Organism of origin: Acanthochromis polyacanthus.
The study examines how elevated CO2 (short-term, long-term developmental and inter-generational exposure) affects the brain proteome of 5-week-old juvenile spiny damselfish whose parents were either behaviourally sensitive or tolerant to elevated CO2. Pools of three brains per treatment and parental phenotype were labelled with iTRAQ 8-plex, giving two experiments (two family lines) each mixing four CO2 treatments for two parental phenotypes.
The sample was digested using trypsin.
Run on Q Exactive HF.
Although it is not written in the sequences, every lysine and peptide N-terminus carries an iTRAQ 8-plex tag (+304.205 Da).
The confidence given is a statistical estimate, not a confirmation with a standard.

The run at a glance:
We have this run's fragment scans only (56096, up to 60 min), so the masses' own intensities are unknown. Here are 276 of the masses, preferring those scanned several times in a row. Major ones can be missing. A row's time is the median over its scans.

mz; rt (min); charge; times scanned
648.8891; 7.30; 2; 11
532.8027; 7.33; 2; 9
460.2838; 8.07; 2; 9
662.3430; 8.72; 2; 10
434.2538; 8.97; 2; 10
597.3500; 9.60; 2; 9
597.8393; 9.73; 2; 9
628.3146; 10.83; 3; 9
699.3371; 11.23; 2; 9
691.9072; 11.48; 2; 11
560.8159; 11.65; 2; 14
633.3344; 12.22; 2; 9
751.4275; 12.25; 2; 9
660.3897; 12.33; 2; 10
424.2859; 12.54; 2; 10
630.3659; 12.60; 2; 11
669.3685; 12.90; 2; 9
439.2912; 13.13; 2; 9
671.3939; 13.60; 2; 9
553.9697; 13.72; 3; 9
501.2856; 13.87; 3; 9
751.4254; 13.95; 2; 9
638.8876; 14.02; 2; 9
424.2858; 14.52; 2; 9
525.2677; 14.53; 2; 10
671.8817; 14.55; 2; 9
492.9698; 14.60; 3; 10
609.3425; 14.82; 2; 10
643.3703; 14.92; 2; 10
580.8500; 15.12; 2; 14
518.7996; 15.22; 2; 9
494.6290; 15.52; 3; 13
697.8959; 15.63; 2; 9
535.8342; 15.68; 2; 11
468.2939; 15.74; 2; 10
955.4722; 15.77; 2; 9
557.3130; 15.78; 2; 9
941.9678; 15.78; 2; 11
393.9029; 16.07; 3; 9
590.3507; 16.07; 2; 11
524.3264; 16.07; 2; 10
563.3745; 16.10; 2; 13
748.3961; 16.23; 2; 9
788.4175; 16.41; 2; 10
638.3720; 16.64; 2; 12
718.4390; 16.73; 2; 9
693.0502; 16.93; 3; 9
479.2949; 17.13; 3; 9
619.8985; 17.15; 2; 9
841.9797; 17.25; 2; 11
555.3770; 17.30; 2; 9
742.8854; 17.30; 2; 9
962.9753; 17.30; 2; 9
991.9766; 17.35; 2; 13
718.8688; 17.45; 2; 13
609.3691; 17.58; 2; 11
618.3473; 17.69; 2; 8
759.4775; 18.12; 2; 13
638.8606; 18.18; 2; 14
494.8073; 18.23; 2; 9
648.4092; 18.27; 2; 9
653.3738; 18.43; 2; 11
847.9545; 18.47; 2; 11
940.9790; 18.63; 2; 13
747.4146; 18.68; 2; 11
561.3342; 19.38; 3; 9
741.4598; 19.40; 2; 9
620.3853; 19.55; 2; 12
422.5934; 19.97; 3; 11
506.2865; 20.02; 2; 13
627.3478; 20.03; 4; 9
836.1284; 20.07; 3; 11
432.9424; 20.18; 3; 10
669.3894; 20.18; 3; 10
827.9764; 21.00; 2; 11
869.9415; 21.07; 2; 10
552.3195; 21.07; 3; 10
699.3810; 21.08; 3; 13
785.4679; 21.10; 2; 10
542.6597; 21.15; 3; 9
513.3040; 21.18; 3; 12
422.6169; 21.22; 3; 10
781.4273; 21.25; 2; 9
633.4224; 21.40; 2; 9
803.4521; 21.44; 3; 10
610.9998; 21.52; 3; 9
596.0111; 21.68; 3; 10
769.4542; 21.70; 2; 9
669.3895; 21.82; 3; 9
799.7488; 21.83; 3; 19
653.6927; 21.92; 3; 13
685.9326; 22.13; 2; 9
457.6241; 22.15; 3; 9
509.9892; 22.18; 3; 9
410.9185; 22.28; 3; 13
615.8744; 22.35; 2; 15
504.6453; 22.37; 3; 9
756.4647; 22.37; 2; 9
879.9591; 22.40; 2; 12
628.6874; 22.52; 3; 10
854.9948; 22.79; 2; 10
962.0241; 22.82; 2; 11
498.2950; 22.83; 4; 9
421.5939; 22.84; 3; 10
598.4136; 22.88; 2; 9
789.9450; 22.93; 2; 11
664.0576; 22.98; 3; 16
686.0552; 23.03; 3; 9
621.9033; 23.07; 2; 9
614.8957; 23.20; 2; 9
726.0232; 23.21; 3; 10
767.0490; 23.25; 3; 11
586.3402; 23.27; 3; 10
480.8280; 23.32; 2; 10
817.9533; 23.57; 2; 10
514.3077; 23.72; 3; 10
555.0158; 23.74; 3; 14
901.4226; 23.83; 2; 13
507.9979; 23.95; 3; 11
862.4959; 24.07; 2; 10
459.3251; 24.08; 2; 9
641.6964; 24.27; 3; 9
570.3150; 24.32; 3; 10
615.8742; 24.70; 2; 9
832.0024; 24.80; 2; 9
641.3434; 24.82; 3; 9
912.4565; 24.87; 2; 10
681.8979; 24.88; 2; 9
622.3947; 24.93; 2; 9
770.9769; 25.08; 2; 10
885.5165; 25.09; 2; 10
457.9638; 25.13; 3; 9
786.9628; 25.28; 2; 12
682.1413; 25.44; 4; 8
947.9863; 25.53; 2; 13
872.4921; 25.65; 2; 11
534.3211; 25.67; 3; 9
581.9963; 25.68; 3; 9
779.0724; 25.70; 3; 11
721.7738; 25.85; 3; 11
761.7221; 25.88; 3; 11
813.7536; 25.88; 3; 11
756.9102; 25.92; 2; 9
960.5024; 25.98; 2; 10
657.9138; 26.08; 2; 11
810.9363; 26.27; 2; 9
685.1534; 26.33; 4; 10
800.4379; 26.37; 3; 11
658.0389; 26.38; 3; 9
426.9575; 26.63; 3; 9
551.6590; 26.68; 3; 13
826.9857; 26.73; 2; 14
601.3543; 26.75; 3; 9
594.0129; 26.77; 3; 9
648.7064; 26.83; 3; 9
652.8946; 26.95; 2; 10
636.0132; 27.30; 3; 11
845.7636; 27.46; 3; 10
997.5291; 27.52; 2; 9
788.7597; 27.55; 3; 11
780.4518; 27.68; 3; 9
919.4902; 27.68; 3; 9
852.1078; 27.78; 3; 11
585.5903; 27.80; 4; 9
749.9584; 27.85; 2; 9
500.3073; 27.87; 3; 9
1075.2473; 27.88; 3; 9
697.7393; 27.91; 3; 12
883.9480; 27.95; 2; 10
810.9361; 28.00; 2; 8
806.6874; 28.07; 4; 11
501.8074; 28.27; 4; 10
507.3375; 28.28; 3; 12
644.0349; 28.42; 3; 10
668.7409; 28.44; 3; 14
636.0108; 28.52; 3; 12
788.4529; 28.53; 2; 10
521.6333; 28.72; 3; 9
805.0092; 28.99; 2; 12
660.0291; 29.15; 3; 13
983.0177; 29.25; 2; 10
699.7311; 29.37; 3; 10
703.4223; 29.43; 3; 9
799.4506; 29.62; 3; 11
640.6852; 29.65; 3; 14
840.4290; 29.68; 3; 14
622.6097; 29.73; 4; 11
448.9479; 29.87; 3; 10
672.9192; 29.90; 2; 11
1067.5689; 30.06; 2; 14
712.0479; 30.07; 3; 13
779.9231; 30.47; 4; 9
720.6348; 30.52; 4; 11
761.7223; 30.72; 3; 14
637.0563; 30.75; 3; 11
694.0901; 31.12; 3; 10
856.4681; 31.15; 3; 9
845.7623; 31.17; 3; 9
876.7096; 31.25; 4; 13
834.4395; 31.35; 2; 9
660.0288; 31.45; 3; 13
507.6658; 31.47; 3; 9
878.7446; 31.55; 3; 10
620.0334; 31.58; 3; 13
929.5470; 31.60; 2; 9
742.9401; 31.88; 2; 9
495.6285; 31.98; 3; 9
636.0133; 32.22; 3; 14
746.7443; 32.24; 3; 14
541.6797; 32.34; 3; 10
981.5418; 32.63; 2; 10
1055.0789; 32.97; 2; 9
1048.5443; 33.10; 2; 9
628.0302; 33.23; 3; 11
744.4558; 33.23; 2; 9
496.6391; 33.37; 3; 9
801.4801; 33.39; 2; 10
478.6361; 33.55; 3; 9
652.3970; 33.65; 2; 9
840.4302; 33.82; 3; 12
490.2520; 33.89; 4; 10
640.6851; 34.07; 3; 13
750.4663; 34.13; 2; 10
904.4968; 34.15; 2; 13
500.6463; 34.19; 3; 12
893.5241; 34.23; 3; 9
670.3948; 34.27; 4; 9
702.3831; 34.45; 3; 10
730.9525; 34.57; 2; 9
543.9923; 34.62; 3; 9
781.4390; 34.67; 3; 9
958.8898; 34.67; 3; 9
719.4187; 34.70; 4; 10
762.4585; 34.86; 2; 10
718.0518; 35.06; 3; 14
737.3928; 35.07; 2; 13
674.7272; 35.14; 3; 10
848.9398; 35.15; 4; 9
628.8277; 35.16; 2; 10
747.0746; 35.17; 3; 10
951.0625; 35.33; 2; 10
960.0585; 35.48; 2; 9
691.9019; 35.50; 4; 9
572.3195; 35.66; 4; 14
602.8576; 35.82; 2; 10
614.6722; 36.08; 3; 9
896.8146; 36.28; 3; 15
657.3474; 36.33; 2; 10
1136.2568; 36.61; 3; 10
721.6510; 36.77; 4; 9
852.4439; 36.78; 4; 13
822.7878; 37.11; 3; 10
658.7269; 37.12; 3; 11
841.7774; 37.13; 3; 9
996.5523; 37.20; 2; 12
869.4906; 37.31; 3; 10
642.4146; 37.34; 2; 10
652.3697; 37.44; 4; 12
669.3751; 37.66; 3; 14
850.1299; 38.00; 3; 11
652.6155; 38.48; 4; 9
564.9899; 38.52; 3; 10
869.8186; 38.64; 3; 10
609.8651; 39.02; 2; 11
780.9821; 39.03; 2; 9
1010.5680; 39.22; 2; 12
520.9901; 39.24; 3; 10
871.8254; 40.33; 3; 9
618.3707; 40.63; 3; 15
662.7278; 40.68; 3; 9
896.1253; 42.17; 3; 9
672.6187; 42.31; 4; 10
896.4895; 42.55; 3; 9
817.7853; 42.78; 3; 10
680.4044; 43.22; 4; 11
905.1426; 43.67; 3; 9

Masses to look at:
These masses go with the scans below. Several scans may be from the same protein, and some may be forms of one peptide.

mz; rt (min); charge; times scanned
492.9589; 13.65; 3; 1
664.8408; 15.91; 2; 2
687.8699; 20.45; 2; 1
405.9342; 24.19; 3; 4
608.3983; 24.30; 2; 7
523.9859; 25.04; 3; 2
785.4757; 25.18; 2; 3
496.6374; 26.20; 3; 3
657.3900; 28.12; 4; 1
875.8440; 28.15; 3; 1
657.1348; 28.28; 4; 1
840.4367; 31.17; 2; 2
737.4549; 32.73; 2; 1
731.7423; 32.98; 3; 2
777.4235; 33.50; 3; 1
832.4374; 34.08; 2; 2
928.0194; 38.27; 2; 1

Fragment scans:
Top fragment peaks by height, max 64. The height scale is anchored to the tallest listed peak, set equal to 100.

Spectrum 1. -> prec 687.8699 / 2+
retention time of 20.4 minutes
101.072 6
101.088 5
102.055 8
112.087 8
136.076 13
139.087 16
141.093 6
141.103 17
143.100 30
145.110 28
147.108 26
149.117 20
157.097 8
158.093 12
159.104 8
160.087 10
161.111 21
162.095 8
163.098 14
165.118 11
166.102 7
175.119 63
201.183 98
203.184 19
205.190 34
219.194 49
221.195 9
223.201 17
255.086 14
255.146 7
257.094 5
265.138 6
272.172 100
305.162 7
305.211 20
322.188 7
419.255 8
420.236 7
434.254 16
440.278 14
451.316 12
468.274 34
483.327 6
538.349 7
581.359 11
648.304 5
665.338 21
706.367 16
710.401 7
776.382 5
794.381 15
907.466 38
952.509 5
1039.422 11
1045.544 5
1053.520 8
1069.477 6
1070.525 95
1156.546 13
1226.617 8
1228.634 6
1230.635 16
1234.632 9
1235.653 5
Sequences that fit:
#1 YLENQTFR [0.99]
Explained peaks: 175.119 = y1, 322.188 = y2, 665.338 = y5, 794.381 = y6, 907.466 = y7, 468.274 = b1, 581.359 = b2, 710.401 = b3, 952.509 = b5, 158.093 = y1-NH3, 305.162 = y2-NH3, 440.278 = a1, 101.072 = imm Q, 102.055 = imm E, 112.087 = imm R-NH3, 136.076 = imm Y, 305.211 = whole tag

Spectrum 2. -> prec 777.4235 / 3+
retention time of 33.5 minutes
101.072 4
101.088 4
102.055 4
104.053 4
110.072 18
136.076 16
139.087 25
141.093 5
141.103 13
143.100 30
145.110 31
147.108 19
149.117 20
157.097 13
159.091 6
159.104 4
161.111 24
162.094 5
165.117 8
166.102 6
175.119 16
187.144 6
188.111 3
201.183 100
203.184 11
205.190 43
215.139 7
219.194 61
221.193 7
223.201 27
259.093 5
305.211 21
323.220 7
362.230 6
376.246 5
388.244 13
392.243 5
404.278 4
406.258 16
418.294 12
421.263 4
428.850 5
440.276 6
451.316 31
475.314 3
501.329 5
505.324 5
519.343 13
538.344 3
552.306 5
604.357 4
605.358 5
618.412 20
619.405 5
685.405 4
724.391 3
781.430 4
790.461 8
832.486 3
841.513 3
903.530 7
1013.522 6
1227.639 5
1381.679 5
Sequences that fit:
#1 TLVMTVYDFDRFSK [0.99]
Explained peaks: 451.316 = y1, 538.344 = y2, 685.405 = y3, 841.513 = y4, 421.263 = y4²⁺, 552.306 = y6²⁺, 1381.679 = y8, 406.258 = b1, 519.343 = b2, 618.412 = b3, 1227.639 = b8, 501.329 = b2-H2O, 832.486 = b5-H2O, 104.053 = imm M, 136.076 = imm Y, 305.211 = whole tag

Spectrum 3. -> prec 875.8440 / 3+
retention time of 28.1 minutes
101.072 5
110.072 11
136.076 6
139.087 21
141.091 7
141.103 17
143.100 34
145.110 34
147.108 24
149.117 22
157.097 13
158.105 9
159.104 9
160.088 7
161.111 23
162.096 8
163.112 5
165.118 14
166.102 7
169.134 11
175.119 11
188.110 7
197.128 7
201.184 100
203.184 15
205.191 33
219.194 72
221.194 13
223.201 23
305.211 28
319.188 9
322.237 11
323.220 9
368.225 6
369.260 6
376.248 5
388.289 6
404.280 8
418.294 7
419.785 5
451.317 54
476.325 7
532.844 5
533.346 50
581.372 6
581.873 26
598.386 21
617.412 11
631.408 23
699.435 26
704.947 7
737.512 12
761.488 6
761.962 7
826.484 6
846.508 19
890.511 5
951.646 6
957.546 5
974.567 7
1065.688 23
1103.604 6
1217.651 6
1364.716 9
Sequences that fit:
#1 KTLNPVFNEQFTFK [0.99]
Explained peaks: 451.317 = y1, 598.386 = y2, 699.435 = y3, 846.508 = y4, 974.567 = y5, 1103.604 = y6, 1217.651 = y7, 1364.716 = y8, 737.512 = b1, 369.260 = b1²⁺, 419.785 = b2²⁺, 951.646 = b3, 476.325 = b3²⁺, 1065.688 = b4, 533.346 = b4²⁺, 581.873 = b5²⁺, 631.408 = b6²⁺, 704.947 = b7²⁺, 761.962 = b8²⁺, 826.484 = b9²⁺, 890.511 = b10²⁺, 957.546 = y5-NH3, 101.072 = imm Q, 305.211 = whole tag

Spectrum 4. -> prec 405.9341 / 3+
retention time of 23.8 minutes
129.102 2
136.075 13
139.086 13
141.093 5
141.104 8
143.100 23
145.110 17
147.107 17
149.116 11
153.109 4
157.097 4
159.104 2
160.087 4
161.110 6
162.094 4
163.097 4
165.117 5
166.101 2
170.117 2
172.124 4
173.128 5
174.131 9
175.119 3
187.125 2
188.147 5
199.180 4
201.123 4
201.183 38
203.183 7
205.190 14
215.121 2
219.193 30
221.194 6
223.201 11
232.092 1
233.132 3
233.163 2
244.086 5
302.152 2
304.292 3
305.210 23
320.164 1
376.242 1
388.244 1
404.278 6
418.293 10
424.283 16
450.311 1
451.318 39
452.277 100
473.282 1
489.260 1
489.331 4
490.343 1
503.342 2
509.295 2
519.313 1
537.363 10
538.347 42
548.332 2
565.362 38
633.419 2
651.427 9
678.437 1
Sequences that fit:
#1 LFILIHR [0.85]
Explained peaks: 175.119 = y1, 538.347 = y4, 651.427 = y5, 418.293 = b1, 565.362 = b2, 678.437 = b3, 537.363 = a2, 305.210 = whole tag

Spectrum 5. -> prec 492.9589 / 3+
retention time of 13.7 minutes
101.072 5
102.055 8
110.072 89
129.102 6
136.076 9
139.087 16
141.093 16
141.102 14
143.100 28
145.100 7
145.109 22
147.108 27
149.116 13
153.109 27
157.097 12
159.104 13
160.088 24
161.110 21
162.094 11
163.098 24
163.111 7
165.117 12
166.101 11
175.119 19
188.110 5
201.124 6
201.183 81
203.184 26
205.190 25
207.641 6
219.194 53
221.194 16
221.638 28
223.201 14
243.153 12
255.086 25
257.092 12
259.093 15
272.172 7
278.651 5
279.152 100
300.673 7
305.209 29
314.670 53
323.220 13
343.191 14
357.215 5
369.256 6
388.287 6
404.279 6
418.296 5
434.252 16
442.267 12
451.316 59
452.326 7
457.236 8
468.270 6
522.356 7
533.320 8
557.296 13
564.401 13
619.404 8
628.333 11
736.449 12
Sequences that fit:
#1 HDAIGDIK [0.99]
Explained peaks: 451.316 = y1, 564.401 = y2, 736.449 = y4, 442.267 = b1, 221.638 = b1²⁺, 557.296 = b2, 279.152 = b2²⁺, 628.333 = b3, 314.670 = b3²⁺, 457.236 = b6²⁺, 110.072 = imm H, 305.209 = whole tag

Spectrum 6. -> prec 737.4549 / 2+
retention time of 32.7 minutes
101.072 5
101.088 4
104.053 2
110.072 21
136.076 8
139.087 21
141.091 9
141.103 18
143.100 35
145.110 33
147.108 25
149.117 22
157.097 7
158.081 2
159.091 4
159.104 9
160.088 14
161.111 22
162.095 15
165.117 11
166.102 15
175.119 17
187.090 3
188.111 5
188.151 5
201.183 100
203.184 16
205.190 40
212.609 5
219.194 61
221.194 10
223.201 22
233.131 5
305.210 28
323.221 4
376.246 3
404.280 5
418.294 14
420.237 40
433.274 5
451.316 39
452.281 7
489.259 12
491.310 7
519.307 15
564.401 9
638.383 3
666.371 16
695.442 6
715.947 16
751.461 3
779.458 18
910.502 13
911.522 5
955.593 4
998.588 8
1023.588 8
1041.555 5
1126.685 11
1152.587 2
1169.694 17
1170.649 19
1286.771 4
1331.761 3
Sequences that fit:
#1 DVFLMLK [0.90]
Explained peaks: 451.316 = y1, 564.401 = y2, 695.442 = y3, 955.593 = y5, 420.237 = b1, 519.307 = b2, 666.371 = b3, 779.458 = b4, 910.502 = b5, 1023.588 = b6, 491.310 = a2, 638.383 = a3, 751.461 = a4, 104.053 = imm M, 305.210 = whole tag

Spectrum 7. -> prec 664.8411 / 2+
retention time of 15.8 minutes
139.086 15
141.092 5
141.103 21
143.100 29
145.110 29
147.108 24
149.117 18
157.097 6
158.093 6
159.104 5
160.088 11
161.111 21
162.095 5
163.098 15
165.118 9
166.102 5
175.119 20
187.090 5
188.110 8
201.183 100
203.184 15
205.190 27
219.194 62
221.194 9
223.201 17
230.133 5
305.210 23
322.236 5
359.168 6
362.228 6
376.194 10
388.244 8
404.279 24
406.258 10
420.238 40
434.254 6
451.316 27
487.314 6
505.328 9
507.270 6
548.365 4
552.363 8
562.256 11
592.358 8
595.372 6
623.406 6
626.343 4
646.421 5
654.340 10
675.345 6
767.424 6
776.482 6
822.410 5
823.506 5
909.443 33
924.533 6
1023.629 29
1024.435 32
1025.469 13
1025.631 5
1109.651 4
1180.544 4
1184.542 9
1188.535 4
Sequences that fit:
#1 DSFIGENSR [0.99]
Explained peaks: 175.119 = y1, 376.194 = y3, 562.256 = y5, 675.345 = y6, 822.410 = y7, 909.443 = y8, 420.238 = b1, 507.270 = b2, 654.340 = b3, 767.424 = b4, 158.093 = y1-NH3, 359.168 = y3-NH3, 626.343 = a3, 305.210 = whole tag

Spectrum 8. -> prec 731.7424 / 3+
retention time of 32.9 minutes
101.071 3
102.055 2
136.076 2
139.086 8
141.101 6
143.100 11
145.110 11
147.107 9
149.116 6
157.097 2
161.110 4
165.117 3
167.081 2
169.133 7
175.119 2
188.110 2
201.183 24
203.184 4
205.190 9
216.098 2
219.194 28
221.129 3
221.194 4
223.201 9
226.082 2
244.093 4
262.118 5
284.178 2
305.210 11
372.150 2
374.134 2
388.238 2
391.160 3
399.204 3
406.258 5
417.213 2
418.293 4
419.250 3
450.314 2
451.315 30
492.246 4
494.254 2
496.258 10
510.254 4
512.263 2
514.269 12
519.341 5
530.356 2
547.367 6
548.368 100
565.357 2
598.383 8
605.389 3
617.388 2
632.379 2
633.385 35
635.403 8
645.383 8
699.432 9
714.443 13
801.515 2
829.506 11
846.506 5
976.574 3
Against scan 3, the neutral mass is about 432.30 Da lighter. The peaks in common include scan 3's y1, y2, y3 and y4. Moved by the same mass: scan 3's b3 to 519.341 (b2 here), b4 to 633.385 (b3 here).
Sequences that fit:
#1 TLNPVFNEQFTFK [0.99]
Explained peaks: 451.315 = y1, 598.383 = y2, 699.432 = y3, 846.506 = y4, 406.258 = b1, 519.341 = b2, 633.385 = b3, 829.506 = b5, 976.574 = b6, 605.389 = a3, 801.515 = a5, 372.150 = int. NEQ, 391.160 = int. FNE, 101.071 = imm Q, 102.055 = imm E, 305.210 = whole tag

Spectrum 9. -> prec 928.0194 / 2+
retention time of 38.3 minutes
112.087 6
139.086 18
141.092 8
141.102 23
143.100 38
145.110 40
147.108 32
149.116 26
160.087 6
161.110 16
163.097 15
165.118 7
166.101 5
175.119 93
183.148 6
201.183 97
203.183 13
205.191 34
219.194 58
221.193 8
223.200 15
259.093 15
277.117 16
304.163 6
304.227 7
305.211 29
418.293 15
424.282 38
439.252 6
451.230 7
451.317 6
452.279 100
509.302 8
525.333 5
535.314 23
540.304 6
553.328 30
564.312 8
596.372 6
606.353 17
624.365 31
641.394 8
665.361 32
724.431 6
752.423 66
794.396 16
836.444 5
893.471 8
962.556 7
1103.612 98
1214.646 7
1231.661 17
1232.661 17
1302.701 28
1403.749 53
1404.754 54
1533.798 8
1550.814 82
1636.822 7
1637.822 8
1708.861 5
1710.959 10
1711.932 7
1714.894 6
Sequences that fit:
#1 FTAQPLVETIFER [0.99]
Explained peaks: 175.119 = y1, 304.163 = y2, 451.230 = y3, 564.312 = y4, 665.361 = y5, 794.396 = y6, 893.471 = y7, 1103.612 = y9, 1231.661 = y10, 1302.701 = y11, 1403.749 = y12, 452.279 = b1, 553.328 = b2, 624.365 = b3, 752.423 = b4, 962.556 = b6, 1214.646 = y10-NH3, 535.314 = b2-H2O, 606.353 = b3-H2O, 424.282 = a1, 525.333 = a2, 596.372 = a3, 724.431 = a4, 277.117 = int. FE, 439.252 = int. PLVE, 540.304 = int. PLVET, 112.087 = imm R-NH3, 305.211 = whole tag, 1232.661 = y10 isotope, 1404.754 = y12 isotope

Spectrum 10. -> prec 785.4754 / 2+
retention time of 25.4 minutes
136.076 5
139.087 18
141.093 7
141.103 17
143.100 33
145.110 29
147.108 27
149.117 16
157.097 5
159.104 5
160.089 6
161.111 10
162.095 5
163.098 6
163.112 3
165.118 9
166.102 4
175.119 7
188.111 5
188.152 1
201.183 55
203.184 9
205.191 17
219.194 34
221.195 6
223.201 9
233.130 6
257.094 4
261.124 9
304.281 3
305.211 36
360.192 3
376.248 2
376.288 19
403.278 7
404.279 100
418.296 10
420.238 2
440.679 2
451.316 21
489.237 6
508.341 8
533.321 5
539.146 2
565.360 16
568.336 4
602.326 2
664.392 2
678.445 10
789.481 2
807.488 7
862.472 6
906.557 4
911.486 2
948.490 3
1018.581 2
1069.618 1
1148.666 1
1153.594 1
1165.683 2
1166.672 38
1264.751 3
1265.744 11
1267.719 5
Sequences that fit:
#1 VPYVELGGK [0.99]
Explained peaks: 451.316 = y1, 508.341 = y2, 565.360 = y3, 678.445 = y4, 807.488 = y5, 906.557 = y6, 1069.618 = y7, 1166.672 = y8, 404.279 = b1, 664.392 = b3, 789.481 = y5-H2O, 1148.666 = y8-H2O, 376.288 = a1, 360.192 = int. PYV, 489.237 = int. PYVE, 136.076 = imm Y, 305.211 = whole tag

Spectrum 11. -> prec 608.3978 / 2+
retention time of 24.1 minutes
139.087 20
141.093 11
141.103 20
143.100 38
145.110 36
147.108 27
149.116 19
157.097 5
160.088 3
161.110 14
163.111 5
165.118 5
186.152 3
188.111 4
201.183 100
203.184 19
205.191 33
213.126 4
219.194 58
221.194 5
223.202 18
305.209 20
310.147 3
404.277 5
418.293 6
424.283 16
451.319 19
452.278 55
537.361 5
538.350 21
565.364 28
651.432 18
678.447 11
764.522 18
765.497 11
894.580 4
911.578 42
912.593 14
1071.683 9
The same neutral mass as scan 4, at another charge and at about the same time. The peaks in common include scan 4's b1, b2, b3, y4 and y5.
Sequences that fit:
#1 LFILIHR [0.90]
Explained peaks: 538.350 = y4, 651.432 = y5, 418.293 = b1, 565.364 = b2, 678.447 = b3, 537.361 = a2

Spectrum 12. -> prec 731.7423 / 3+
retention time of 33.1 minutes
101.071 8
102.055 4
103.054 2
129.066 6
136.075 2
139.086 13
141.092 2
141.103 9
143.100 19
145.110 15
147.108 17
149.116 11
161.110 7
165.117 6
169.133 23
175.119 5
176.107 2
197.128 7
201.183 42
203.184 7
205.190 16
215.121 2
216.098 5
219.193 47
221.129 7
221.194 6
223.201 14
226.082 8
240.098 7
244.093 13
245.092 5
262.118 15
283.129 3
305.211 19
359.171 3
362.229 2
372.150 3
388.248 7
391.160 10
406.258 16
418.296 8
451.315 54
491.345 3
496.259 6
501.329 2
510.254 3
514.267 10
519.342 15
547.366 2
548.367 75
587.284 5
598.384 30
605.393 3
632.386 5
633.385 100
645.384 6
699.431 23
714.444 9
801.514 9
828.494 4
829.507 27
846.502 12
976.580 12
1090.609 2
The same precursor as scan 8 and at about the same time. The peaks in common include that scan's b2, b3, b5, b6, y1, y2, y3 and y4.
Sequences that fit:
#1 TLNPVFNEQFTFK [0.99]
Explained peaks: 451.315 = y1, 598.384 = y2, 699.431 = y3, 846.502 = y4, 406.258 = b1, 519.342 = b2, 633.385 = b3, 829.507 = b5, 976.580 = b6, 1090.609 = b7, 828.494 = y4-H2O, 501.329 = b2-H2O, 491.345 = a2, 605.393 = a3, 801.514 = a5, 372.150 = int. NEQ, 391.160 = int. FNE, 101.071 = imm Q, 102.055 = imm E, 305.211 = whole tag

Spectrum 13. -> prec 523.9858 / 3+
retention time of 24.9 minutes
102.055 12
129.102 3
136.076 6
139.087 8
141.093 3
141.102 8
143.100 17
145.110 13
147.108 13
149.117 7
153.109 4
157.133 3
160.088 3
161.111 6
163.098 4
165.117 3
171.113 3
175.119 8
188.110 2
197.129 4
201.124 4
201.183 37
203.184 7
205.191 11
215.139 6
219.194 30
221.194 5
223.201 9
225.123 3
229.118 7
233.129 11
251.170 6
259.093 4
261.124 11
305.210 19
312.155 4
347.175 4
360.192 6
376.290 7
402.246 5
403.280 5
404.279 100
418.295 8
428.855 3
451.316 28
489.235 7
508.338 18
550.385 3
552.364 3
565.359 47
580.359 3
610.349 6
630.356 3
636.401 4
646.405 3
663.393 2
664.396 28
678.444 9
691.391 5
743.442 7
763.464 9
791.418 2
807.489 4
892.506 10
The same neutral mass as scan 10, at another charge and at about the same time. Recurring here: that scan's b1, b3, y1, y2, y3, y4 and y5.
Sequences that fit:
#1 VPYVELGGK [0.99]
Explained peaks: 451.316 = y1, 508.338 = y2, 565.359 = y3, 678.444 = y4, 807.489 = y5, 404.279 = b1, 664.396 = b3, 763.464 = b4, 892.506 = b5, 636.401 = a3, 171.113 = int. LG, 201.124 = int. VE-CO, 229.118 = int. VE, 233.129 = int. PY-CO, 261.124 = int. PY, 360.192 = int. PYV, 489.235 = int. PYVE, 102.055 = imm E, 136.076 = imm Y, 305.210 = whole tag

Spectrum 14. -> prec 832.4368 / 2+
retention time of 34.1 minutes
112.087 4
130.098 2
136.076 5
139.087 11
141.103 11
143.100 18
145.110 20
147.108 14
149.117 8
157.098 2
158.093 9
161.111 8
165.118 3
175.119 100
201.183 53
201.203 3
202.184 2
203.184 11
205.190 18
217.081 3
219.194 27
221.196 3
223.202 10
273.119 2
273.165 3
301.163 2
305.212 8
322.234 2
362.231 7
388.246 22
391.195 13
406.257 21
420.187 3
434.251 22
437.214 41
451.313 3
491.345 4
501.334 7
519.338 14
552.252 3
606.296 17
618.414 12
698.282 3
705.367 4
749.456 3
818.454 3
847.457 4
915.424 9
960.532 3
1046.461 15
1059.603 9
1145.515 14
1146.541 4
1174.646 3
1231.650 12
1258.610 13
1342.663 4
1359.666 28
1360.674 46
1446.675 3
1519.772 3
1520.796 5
Compared with scan 2, the neutral mass is about 666.39 Da lighter. Shared peaks include scan 2's b1, b2 and b3. Shifted by that mass: scan 2's y4 to 175.119 (y1 here).
Sequences that fit:
#1 TLVMTVYDFDR [0.99]
Explained peaks: 175.119 = y1, 437.214 = y3, 552.252 = y4, 915.424 = y7, 1046.461 = y8, 1145.515 = y9, 1258.610 = y10, 406.257 = b1, 519.338 = b2, 618.414 = b3, 749.456 = b4, 158.093 = y1-NH3, 273.119 = y2-NH3, 420.187 = y3-NH3, 698.282 = y5-NH3, 501.334 = b2-H2O, 491.345 = a2, 112.087 = imm R-NH3, 136.076 = imm Y, 305.212 = whole tag

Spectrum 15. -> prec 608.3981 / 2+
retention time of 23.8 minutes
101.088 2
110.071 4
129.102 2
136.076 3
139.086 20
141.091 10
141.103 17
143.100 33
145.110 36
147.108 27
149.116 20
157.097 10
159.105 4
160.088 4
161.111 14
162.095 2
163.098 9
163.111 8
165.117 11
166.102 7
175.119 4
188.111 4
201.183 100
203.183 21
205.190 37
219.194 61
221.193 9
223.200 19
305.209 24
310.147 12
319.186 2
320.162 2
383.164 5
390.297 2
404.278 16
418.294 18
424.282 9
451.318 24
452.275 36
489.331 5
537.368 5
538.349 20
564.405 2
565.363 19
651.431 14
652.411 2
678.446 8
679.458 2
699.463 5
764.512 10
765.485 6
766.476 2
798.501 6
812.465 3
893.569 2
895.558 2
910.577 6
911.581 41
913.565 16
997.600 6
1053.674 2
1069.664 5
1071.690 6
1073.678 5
Same precursor as scan 11 and at about the same time. Recurring here: scan 11's b1, b2, b3, y4 and y5.
Sequences that fit:
#1 LFILIHR [0.90]
Explained peaks: 175.119 = y1, 538.349 = y4, 651.431 = y5, 798.501 = y6, 418.294 = b1, 565.363 = b2, 678.446 = b3, 390.297 = a1, 537.368 = a2, 110.071 = imm H

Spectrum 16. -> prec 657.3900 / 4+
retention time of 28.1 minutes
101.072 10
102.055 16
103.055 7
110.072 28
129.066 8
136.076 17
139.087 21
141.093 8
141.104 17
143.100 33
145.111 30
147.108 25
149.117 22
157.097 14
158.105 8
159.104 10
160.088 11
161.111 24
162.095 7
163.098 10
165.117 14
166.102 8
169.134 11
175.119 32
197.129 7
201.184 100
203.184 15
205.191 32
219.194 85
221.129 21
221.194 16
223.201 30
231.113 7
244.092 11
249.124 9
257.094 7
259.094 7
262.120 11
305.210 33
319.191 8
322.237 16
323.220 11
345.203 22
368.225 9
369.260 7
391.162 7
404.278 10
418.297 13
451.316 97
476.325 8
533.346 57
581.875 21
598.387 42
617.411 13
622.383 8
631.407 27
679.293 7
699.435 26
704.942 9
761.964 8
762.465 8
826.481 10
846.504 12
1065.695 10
Sequences that fit:
#1 KTLNPVFNEQFTFK selected as M+1 [0.98]
Explained peaks: 451.316 = y1, 598.387 = y2, 699.435 = y3, 846.504 = y4, 369.260 = b1²⁺, 476.325 = b3²⁺, 1065.695 = b4, 533.346 = b4²⁺, 581.875 = b5²⁺, 631.407 = b6²⁺, 704.942 = b7²⁺, 761.964 = b8²⁺, 826.481 = b9²⁺, 391.162 = int. FNE, 101.072 = imm Q, 102.055 = imm E, 305.210 = whole tag, 762.465 = b8²⁺ isotope

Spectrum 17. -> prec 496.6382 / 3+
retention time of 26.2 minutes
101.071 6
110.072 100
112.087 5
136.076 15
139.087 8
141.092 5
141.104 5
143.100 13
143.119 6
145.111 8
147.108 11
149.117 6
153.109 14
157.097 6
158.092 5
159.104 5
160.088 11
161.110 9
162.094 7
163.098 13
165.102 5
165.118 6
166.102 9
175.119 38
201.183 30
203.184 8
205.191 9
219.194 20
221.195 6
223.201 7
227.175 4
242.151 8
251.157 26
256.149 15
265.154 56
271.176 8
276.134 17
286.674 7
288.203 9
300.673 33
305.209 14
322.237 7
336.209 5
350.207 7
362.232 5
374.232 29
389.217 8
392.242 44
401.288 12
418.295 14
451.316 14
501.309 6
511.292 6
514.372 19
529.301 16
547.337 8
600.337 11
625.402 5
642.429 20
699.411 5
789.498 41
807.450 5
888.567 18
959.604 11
Sequences that fit:
#1 SHAVFQIILR [0.99]
Explained peaks: 175.119 = y1, 288.203 = y2, 401.288 = y3, 514.372 = y4, 642.429 = y5, 789.498 = y6, 888.567 = y7, 959.604 = y8, 392.242 = b1, 529.301 = b2, 265.154 = b2²⁺, 600.337 = b3, 300.673 = b3²⁺, 699.411 = b4, 350.207 = b4²⁺, 158.092 = y1-NH3, 271.176 = y2-NH3, 625.402 = y5-NH3, 511.292 = b2-H2O, 256.149 = b2-H2O²⁺, 501.309 = a2, 227.175 = int. II, 242.151 = int. QI, 276.134 = int. FQ, 389.217 = int. FQI, 101.071 = imm Q, 110.072 = imm H, 112.087 = imm R-NH3

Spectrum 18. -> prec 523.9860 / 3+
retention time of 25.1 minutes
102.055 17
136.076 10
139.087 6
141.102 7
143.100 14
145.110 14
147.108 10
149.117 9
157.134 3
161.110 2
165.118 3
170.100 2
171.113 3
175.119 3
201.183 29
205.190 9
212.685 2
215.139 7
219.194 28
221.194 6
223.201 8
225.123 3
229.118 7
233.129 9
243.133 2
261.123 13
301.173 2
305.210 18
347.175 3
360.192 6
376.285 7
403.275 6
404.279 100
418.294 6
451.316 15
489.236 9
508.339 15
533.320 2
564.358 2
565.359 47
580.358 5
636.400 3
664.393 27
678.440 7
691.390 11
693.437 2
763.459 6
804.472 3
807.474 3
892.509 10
Same neutral mass as scan 10, in a different charge state and at about the same time. Recurring here: that scan's b1, b3, y1, y2, y3, y4 and y5.
Sequences that fit:
#1 VPYVELGGK [0.99]
Explained peaks: 451.316 = y1, 508.339 = y2, 565.359 = y3, 678.440 = y4, 807.474 = y5, 404.279 = b1, 664.393 = b3, 763.459 = b4, 892.509 = b5, 376.285 = a1, 636.400 = a3, 171.113 = int. LG, 215.139 = int. EL-CO, 225.123 = int. EL-H2O, 229.118 = int. VE, 233.129 = int. PY-CO, 243.133 = int. EL, 261.123 = int. PY, 360.192 = int. PYV, 489.236 = int. PYVE, 102.055 = imm E, 136.076 = imm Y, 305.210 = whole tag

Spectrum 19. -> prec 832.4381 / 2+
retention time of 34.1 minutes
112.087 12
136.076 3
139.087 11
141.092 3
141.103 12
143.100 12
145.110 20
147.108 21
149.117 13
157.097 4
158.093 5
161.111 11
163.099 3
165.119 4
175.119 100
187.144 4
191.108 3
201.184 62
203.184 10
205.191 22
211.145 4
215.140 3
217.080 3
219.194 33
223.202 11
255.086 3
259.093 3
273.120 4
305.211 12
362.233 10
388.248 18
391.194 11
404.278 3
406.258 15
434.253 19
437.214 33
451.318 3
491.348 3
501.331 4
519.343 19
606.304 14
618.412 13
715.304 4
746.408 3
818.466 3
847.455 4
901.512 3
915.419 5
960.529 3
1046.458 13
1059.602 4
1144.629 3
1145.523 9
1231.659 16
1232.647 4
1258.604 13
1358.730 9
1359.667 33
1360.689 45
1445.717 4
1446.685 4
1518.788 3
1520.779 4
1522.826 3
The same precursor as scan 14 and at about the same time. Shared peaks include scan 14's b2, b3, y1, y3, y7, y8, y9 and y10.
Sequences that fit:
#1 TLVMTVYDFDR [0.99]
Explained peaks: 175.119 = y1, 437.214 = y3, 715.304 = y5, 915.419 = y7, 1046.458 = y8, 1145.523 = y9, 1258.604 = y10, 406.258 = b1, 519.343 = b2, 618.412 = b3, 158.093 = y1-NH3, 273.120 = y2-NH3, 501.331 = b2-H2O, 491.348 = a2, 112.087 = imm R-NH3, 136.076 = imm Y, 305.211 = whole tag

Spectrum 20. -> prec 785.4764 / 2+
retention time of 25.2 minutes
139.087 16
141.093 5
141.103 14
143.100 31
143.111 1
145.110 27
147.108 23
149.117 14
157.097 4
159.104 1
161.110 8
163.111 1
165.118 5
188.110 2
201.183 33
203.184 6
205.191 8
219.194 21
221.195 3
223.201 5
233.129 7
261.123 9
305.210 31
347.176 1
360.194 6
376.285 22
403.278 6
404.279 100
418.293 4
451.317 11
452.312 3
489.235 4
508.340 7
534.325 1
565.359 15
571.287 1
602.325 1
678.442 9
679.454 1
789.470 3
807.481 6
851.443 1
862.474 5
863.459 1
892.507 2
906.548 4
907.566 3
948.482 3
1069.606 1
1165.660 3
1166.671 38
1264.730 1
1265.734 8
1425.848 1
Same precursor as scan 10 and at about the same time. Recurring here: that scan's y1, y2, y3, y4, y5, y6, y7 and y8.
Sequences that fit:
#1 VPYVELGGK [0.99]
Explained peaks: 451.317 = y1, 508.340 = y2, 565.359 = y3, 678.442 = y4, 807.481 = y5, 906.548 = y6, 1069.606 = y7, 1166.671 = y8, 404.279 = b1, 892.507 = b5, 789.470 = y5-H2O, 376.285 = a1, 489.235 = int. PYVE, 305.210 = whole tag

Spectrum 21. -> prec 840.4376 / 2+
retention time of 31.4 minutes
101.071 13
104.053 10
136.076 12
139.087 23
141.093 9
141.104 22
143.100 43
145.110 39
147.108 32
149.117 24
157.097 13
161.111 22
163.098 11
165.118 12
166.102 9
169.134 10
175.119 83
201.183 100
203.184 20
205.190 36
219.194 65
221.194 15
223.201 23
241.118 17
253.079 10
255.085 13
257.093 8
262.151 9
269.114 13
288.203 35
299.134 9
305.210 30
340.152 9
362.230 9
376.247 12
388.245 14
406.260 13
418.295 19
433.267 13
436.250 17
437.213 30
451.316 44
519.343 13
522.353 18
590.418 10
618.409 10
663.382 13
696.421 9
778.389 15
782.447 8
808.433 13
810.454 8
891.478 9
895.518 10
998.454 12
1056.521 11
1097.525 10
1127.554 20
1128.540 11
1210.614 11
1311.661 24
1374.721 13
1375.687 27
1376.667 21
Compared with scan 19, the neutral mass is about 16.00 Da heavier. The peaks in common include that scan's b1, b2, b3, y1 and y3.
Sequences that fit:
#1 TLVM[+15.9949]TVYDFDR [0.90]
Explained peaks: 175.119 = y1, 437.213 = y3, 406.260 = b1, 519.343 = b2, 618.409 = b3, 998.454 = y8-CH4SO, 1097.525 = y9-CH4SO, 1210.614 = y10-CH4SO, 590.418 = a3, 808.433 = p-CH4SO²⁺, 104.053 = imm M, 136.076 = imm Y, 305.210 = whole tag

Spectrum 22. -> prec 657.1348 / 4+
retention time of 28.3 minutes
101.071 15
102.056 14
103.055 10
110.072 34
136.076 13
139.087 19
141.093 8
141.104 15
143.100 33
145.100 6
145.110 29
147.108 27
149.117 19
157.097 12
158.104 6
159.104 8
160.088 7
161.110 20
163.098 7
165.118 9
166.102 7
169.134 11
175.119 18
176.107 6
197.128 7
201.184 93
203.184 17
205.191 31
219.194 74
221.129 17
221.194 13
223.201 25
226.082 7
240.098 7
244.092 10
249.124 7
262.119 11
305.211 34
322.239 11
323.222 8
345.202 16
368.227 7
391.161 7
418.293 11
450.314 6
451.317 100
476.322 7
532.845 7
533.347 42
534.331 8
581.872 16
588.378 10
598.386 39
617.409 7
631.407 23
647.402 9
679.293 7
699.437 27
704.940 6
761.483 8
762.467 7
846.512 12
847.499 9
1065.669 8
The same neutral mass as scan 3, in a different charge state and at about the same time. Shared peaks include that scan's b3²⁺, b4²⁺, b5²⁺, b6²⁺, b7²⁺, y1, y2 and y3.
Sequences that fit:
#1 KTLNPVFNEQFTFK [0.99]
Explained peaks: 451.317 = y1, 598.386 = y2, 699.437 = y3, 476.322 = b3²⁺, 533.347 = b4²⁺, 581.872 = b5²⁺, 631.407 = b6²⁺, 704.940 = b7²⁺, 391.161 = int. FNE, 101.071 = imm Q, 102.056 = imm E, 305.211 = whole tag

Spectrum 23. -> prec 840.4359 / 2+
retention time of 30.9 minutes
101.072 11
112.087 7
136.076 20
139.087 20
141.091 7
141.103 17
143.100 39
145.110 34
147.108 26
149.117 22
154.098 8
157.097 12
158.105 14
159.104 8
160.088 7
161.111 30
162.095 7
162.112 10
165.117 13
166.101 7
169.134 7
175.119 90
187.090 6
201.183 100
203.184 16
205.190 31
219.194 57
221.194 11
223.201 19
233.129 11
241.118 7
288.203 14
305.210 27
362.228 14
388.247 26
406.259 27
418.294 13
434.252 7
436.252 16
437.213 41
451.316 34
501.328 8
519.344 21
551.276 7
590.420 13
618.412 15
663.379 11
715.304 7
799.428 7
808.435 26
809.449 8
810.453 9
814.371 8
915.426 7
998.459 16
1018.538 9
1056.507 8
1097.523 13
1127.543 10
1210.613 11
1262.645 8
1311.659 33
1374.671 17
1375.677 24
Same precursor as scan 21 and at about the same time. Recurring here: that scan's b1, b2, b3, y1 and y3.
Sequences that fit:
#1 TLVM[+15.9949]TVYDFDR [0.99]
Explained peaks: 175.119 = y1, 437.213 = y3, 715.304 = y5, 814.371 = y6, 915.426 = y7, 406.259 = b1, 519.344 = b2, 618.412 = b3, 998.459 = y8-CH4SO, 1097.523 = y9-CH4SO, 1210.613 = y10-CH4SO, 501.328 = b2-H2O, 590.420 = a3, 808.435 = p-CH4SO²⁺, 112.087 = imm R-NH3, 136.076 = imm Y, 305.210 = whole tag

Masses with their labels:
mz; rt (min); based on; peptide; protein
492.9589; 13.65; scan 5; HDAIGDIK; Synaptotagmin (A0A3Q1FCZ5)
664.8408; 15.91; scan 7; DSFIGENSR; Kinesin-like protein (A0A3Q1FRG2)
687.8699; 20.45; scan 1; YLENQTFR; Kinesin-like protein (A0A3Q1FRG2)
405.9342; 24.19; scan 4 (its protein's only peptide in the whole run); LFILIHR; Lysosomal trafficking regulator (A0A3Q1FPP0) (rests on one peptide)
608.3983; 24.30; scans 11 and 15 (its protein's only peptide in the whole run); LFILIHR; Lysosomal trafficking regulator (A0A3Q1FPP0) (rests on one peptide)
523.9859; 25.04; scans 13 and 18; VPYVELGGK; Synaptotagmin (A0A3Q1FCZ5)
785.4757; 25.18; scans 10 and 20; VPYVELGGK; Synaptotagmin (A0A3Q1FCZ5)
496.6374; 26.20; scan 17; SHAVFQIILR; Kinesin-like protein (A0A3Q1FRG2)
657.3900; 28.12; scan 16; KTLNPVFNEQFTFK selected as M+1; Synaptotagmin (A0A3Q1FCZ5)
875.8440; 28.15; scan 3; KTLNPVFNEQFTFK; Synaptotagmin (A0A3Q1FCZ5)
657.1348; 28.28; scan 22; KTLNPVFNEQFTFK; Synaptotagmin (A0A3Q1FCZ5)
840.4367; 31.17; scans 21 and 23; TLVM[+15.9949]TVYDFDR; Synaptotagmin (A0A3Q1FCZ5)
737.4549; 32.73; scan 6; DVFLMLK; Kinesin-like protein (A0A3Q1FRG2)
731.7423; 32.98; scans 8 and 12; TLNPVFNEQFTFK; Synaptotagmin (A0A3Q1FCZ5)
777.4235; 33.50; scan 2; TLVMTVYDFDRFSK; Synaptotagmin (A0A3Q1FCZ5)
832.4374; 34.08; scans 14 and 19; TLVMTVYDFDR; Synaptotagmin (A0A3Q1FCZ5)
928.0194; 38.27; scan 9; FTAQPLVETIFER; Kinesin-like protein (A0A3Q1FRG2)

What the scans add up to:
- Scans 1, 6, 7, 9 and 17: 5 peptides of Kinesin-like protein (A0A3Q1FRG2). These scans cover residues 109-116, 133-145, 186-192, 276-285 and 356-364 of its 545 residues.
- Scans 2, 3, 5, 8, 10, 12, 13, 14, 16, 18, 19, 20, 21, 22 and 23: 6 peptides of Synaptotagmin (A0A3Q1FCZ5). These scans cover residues 196-240 of its 417 residues.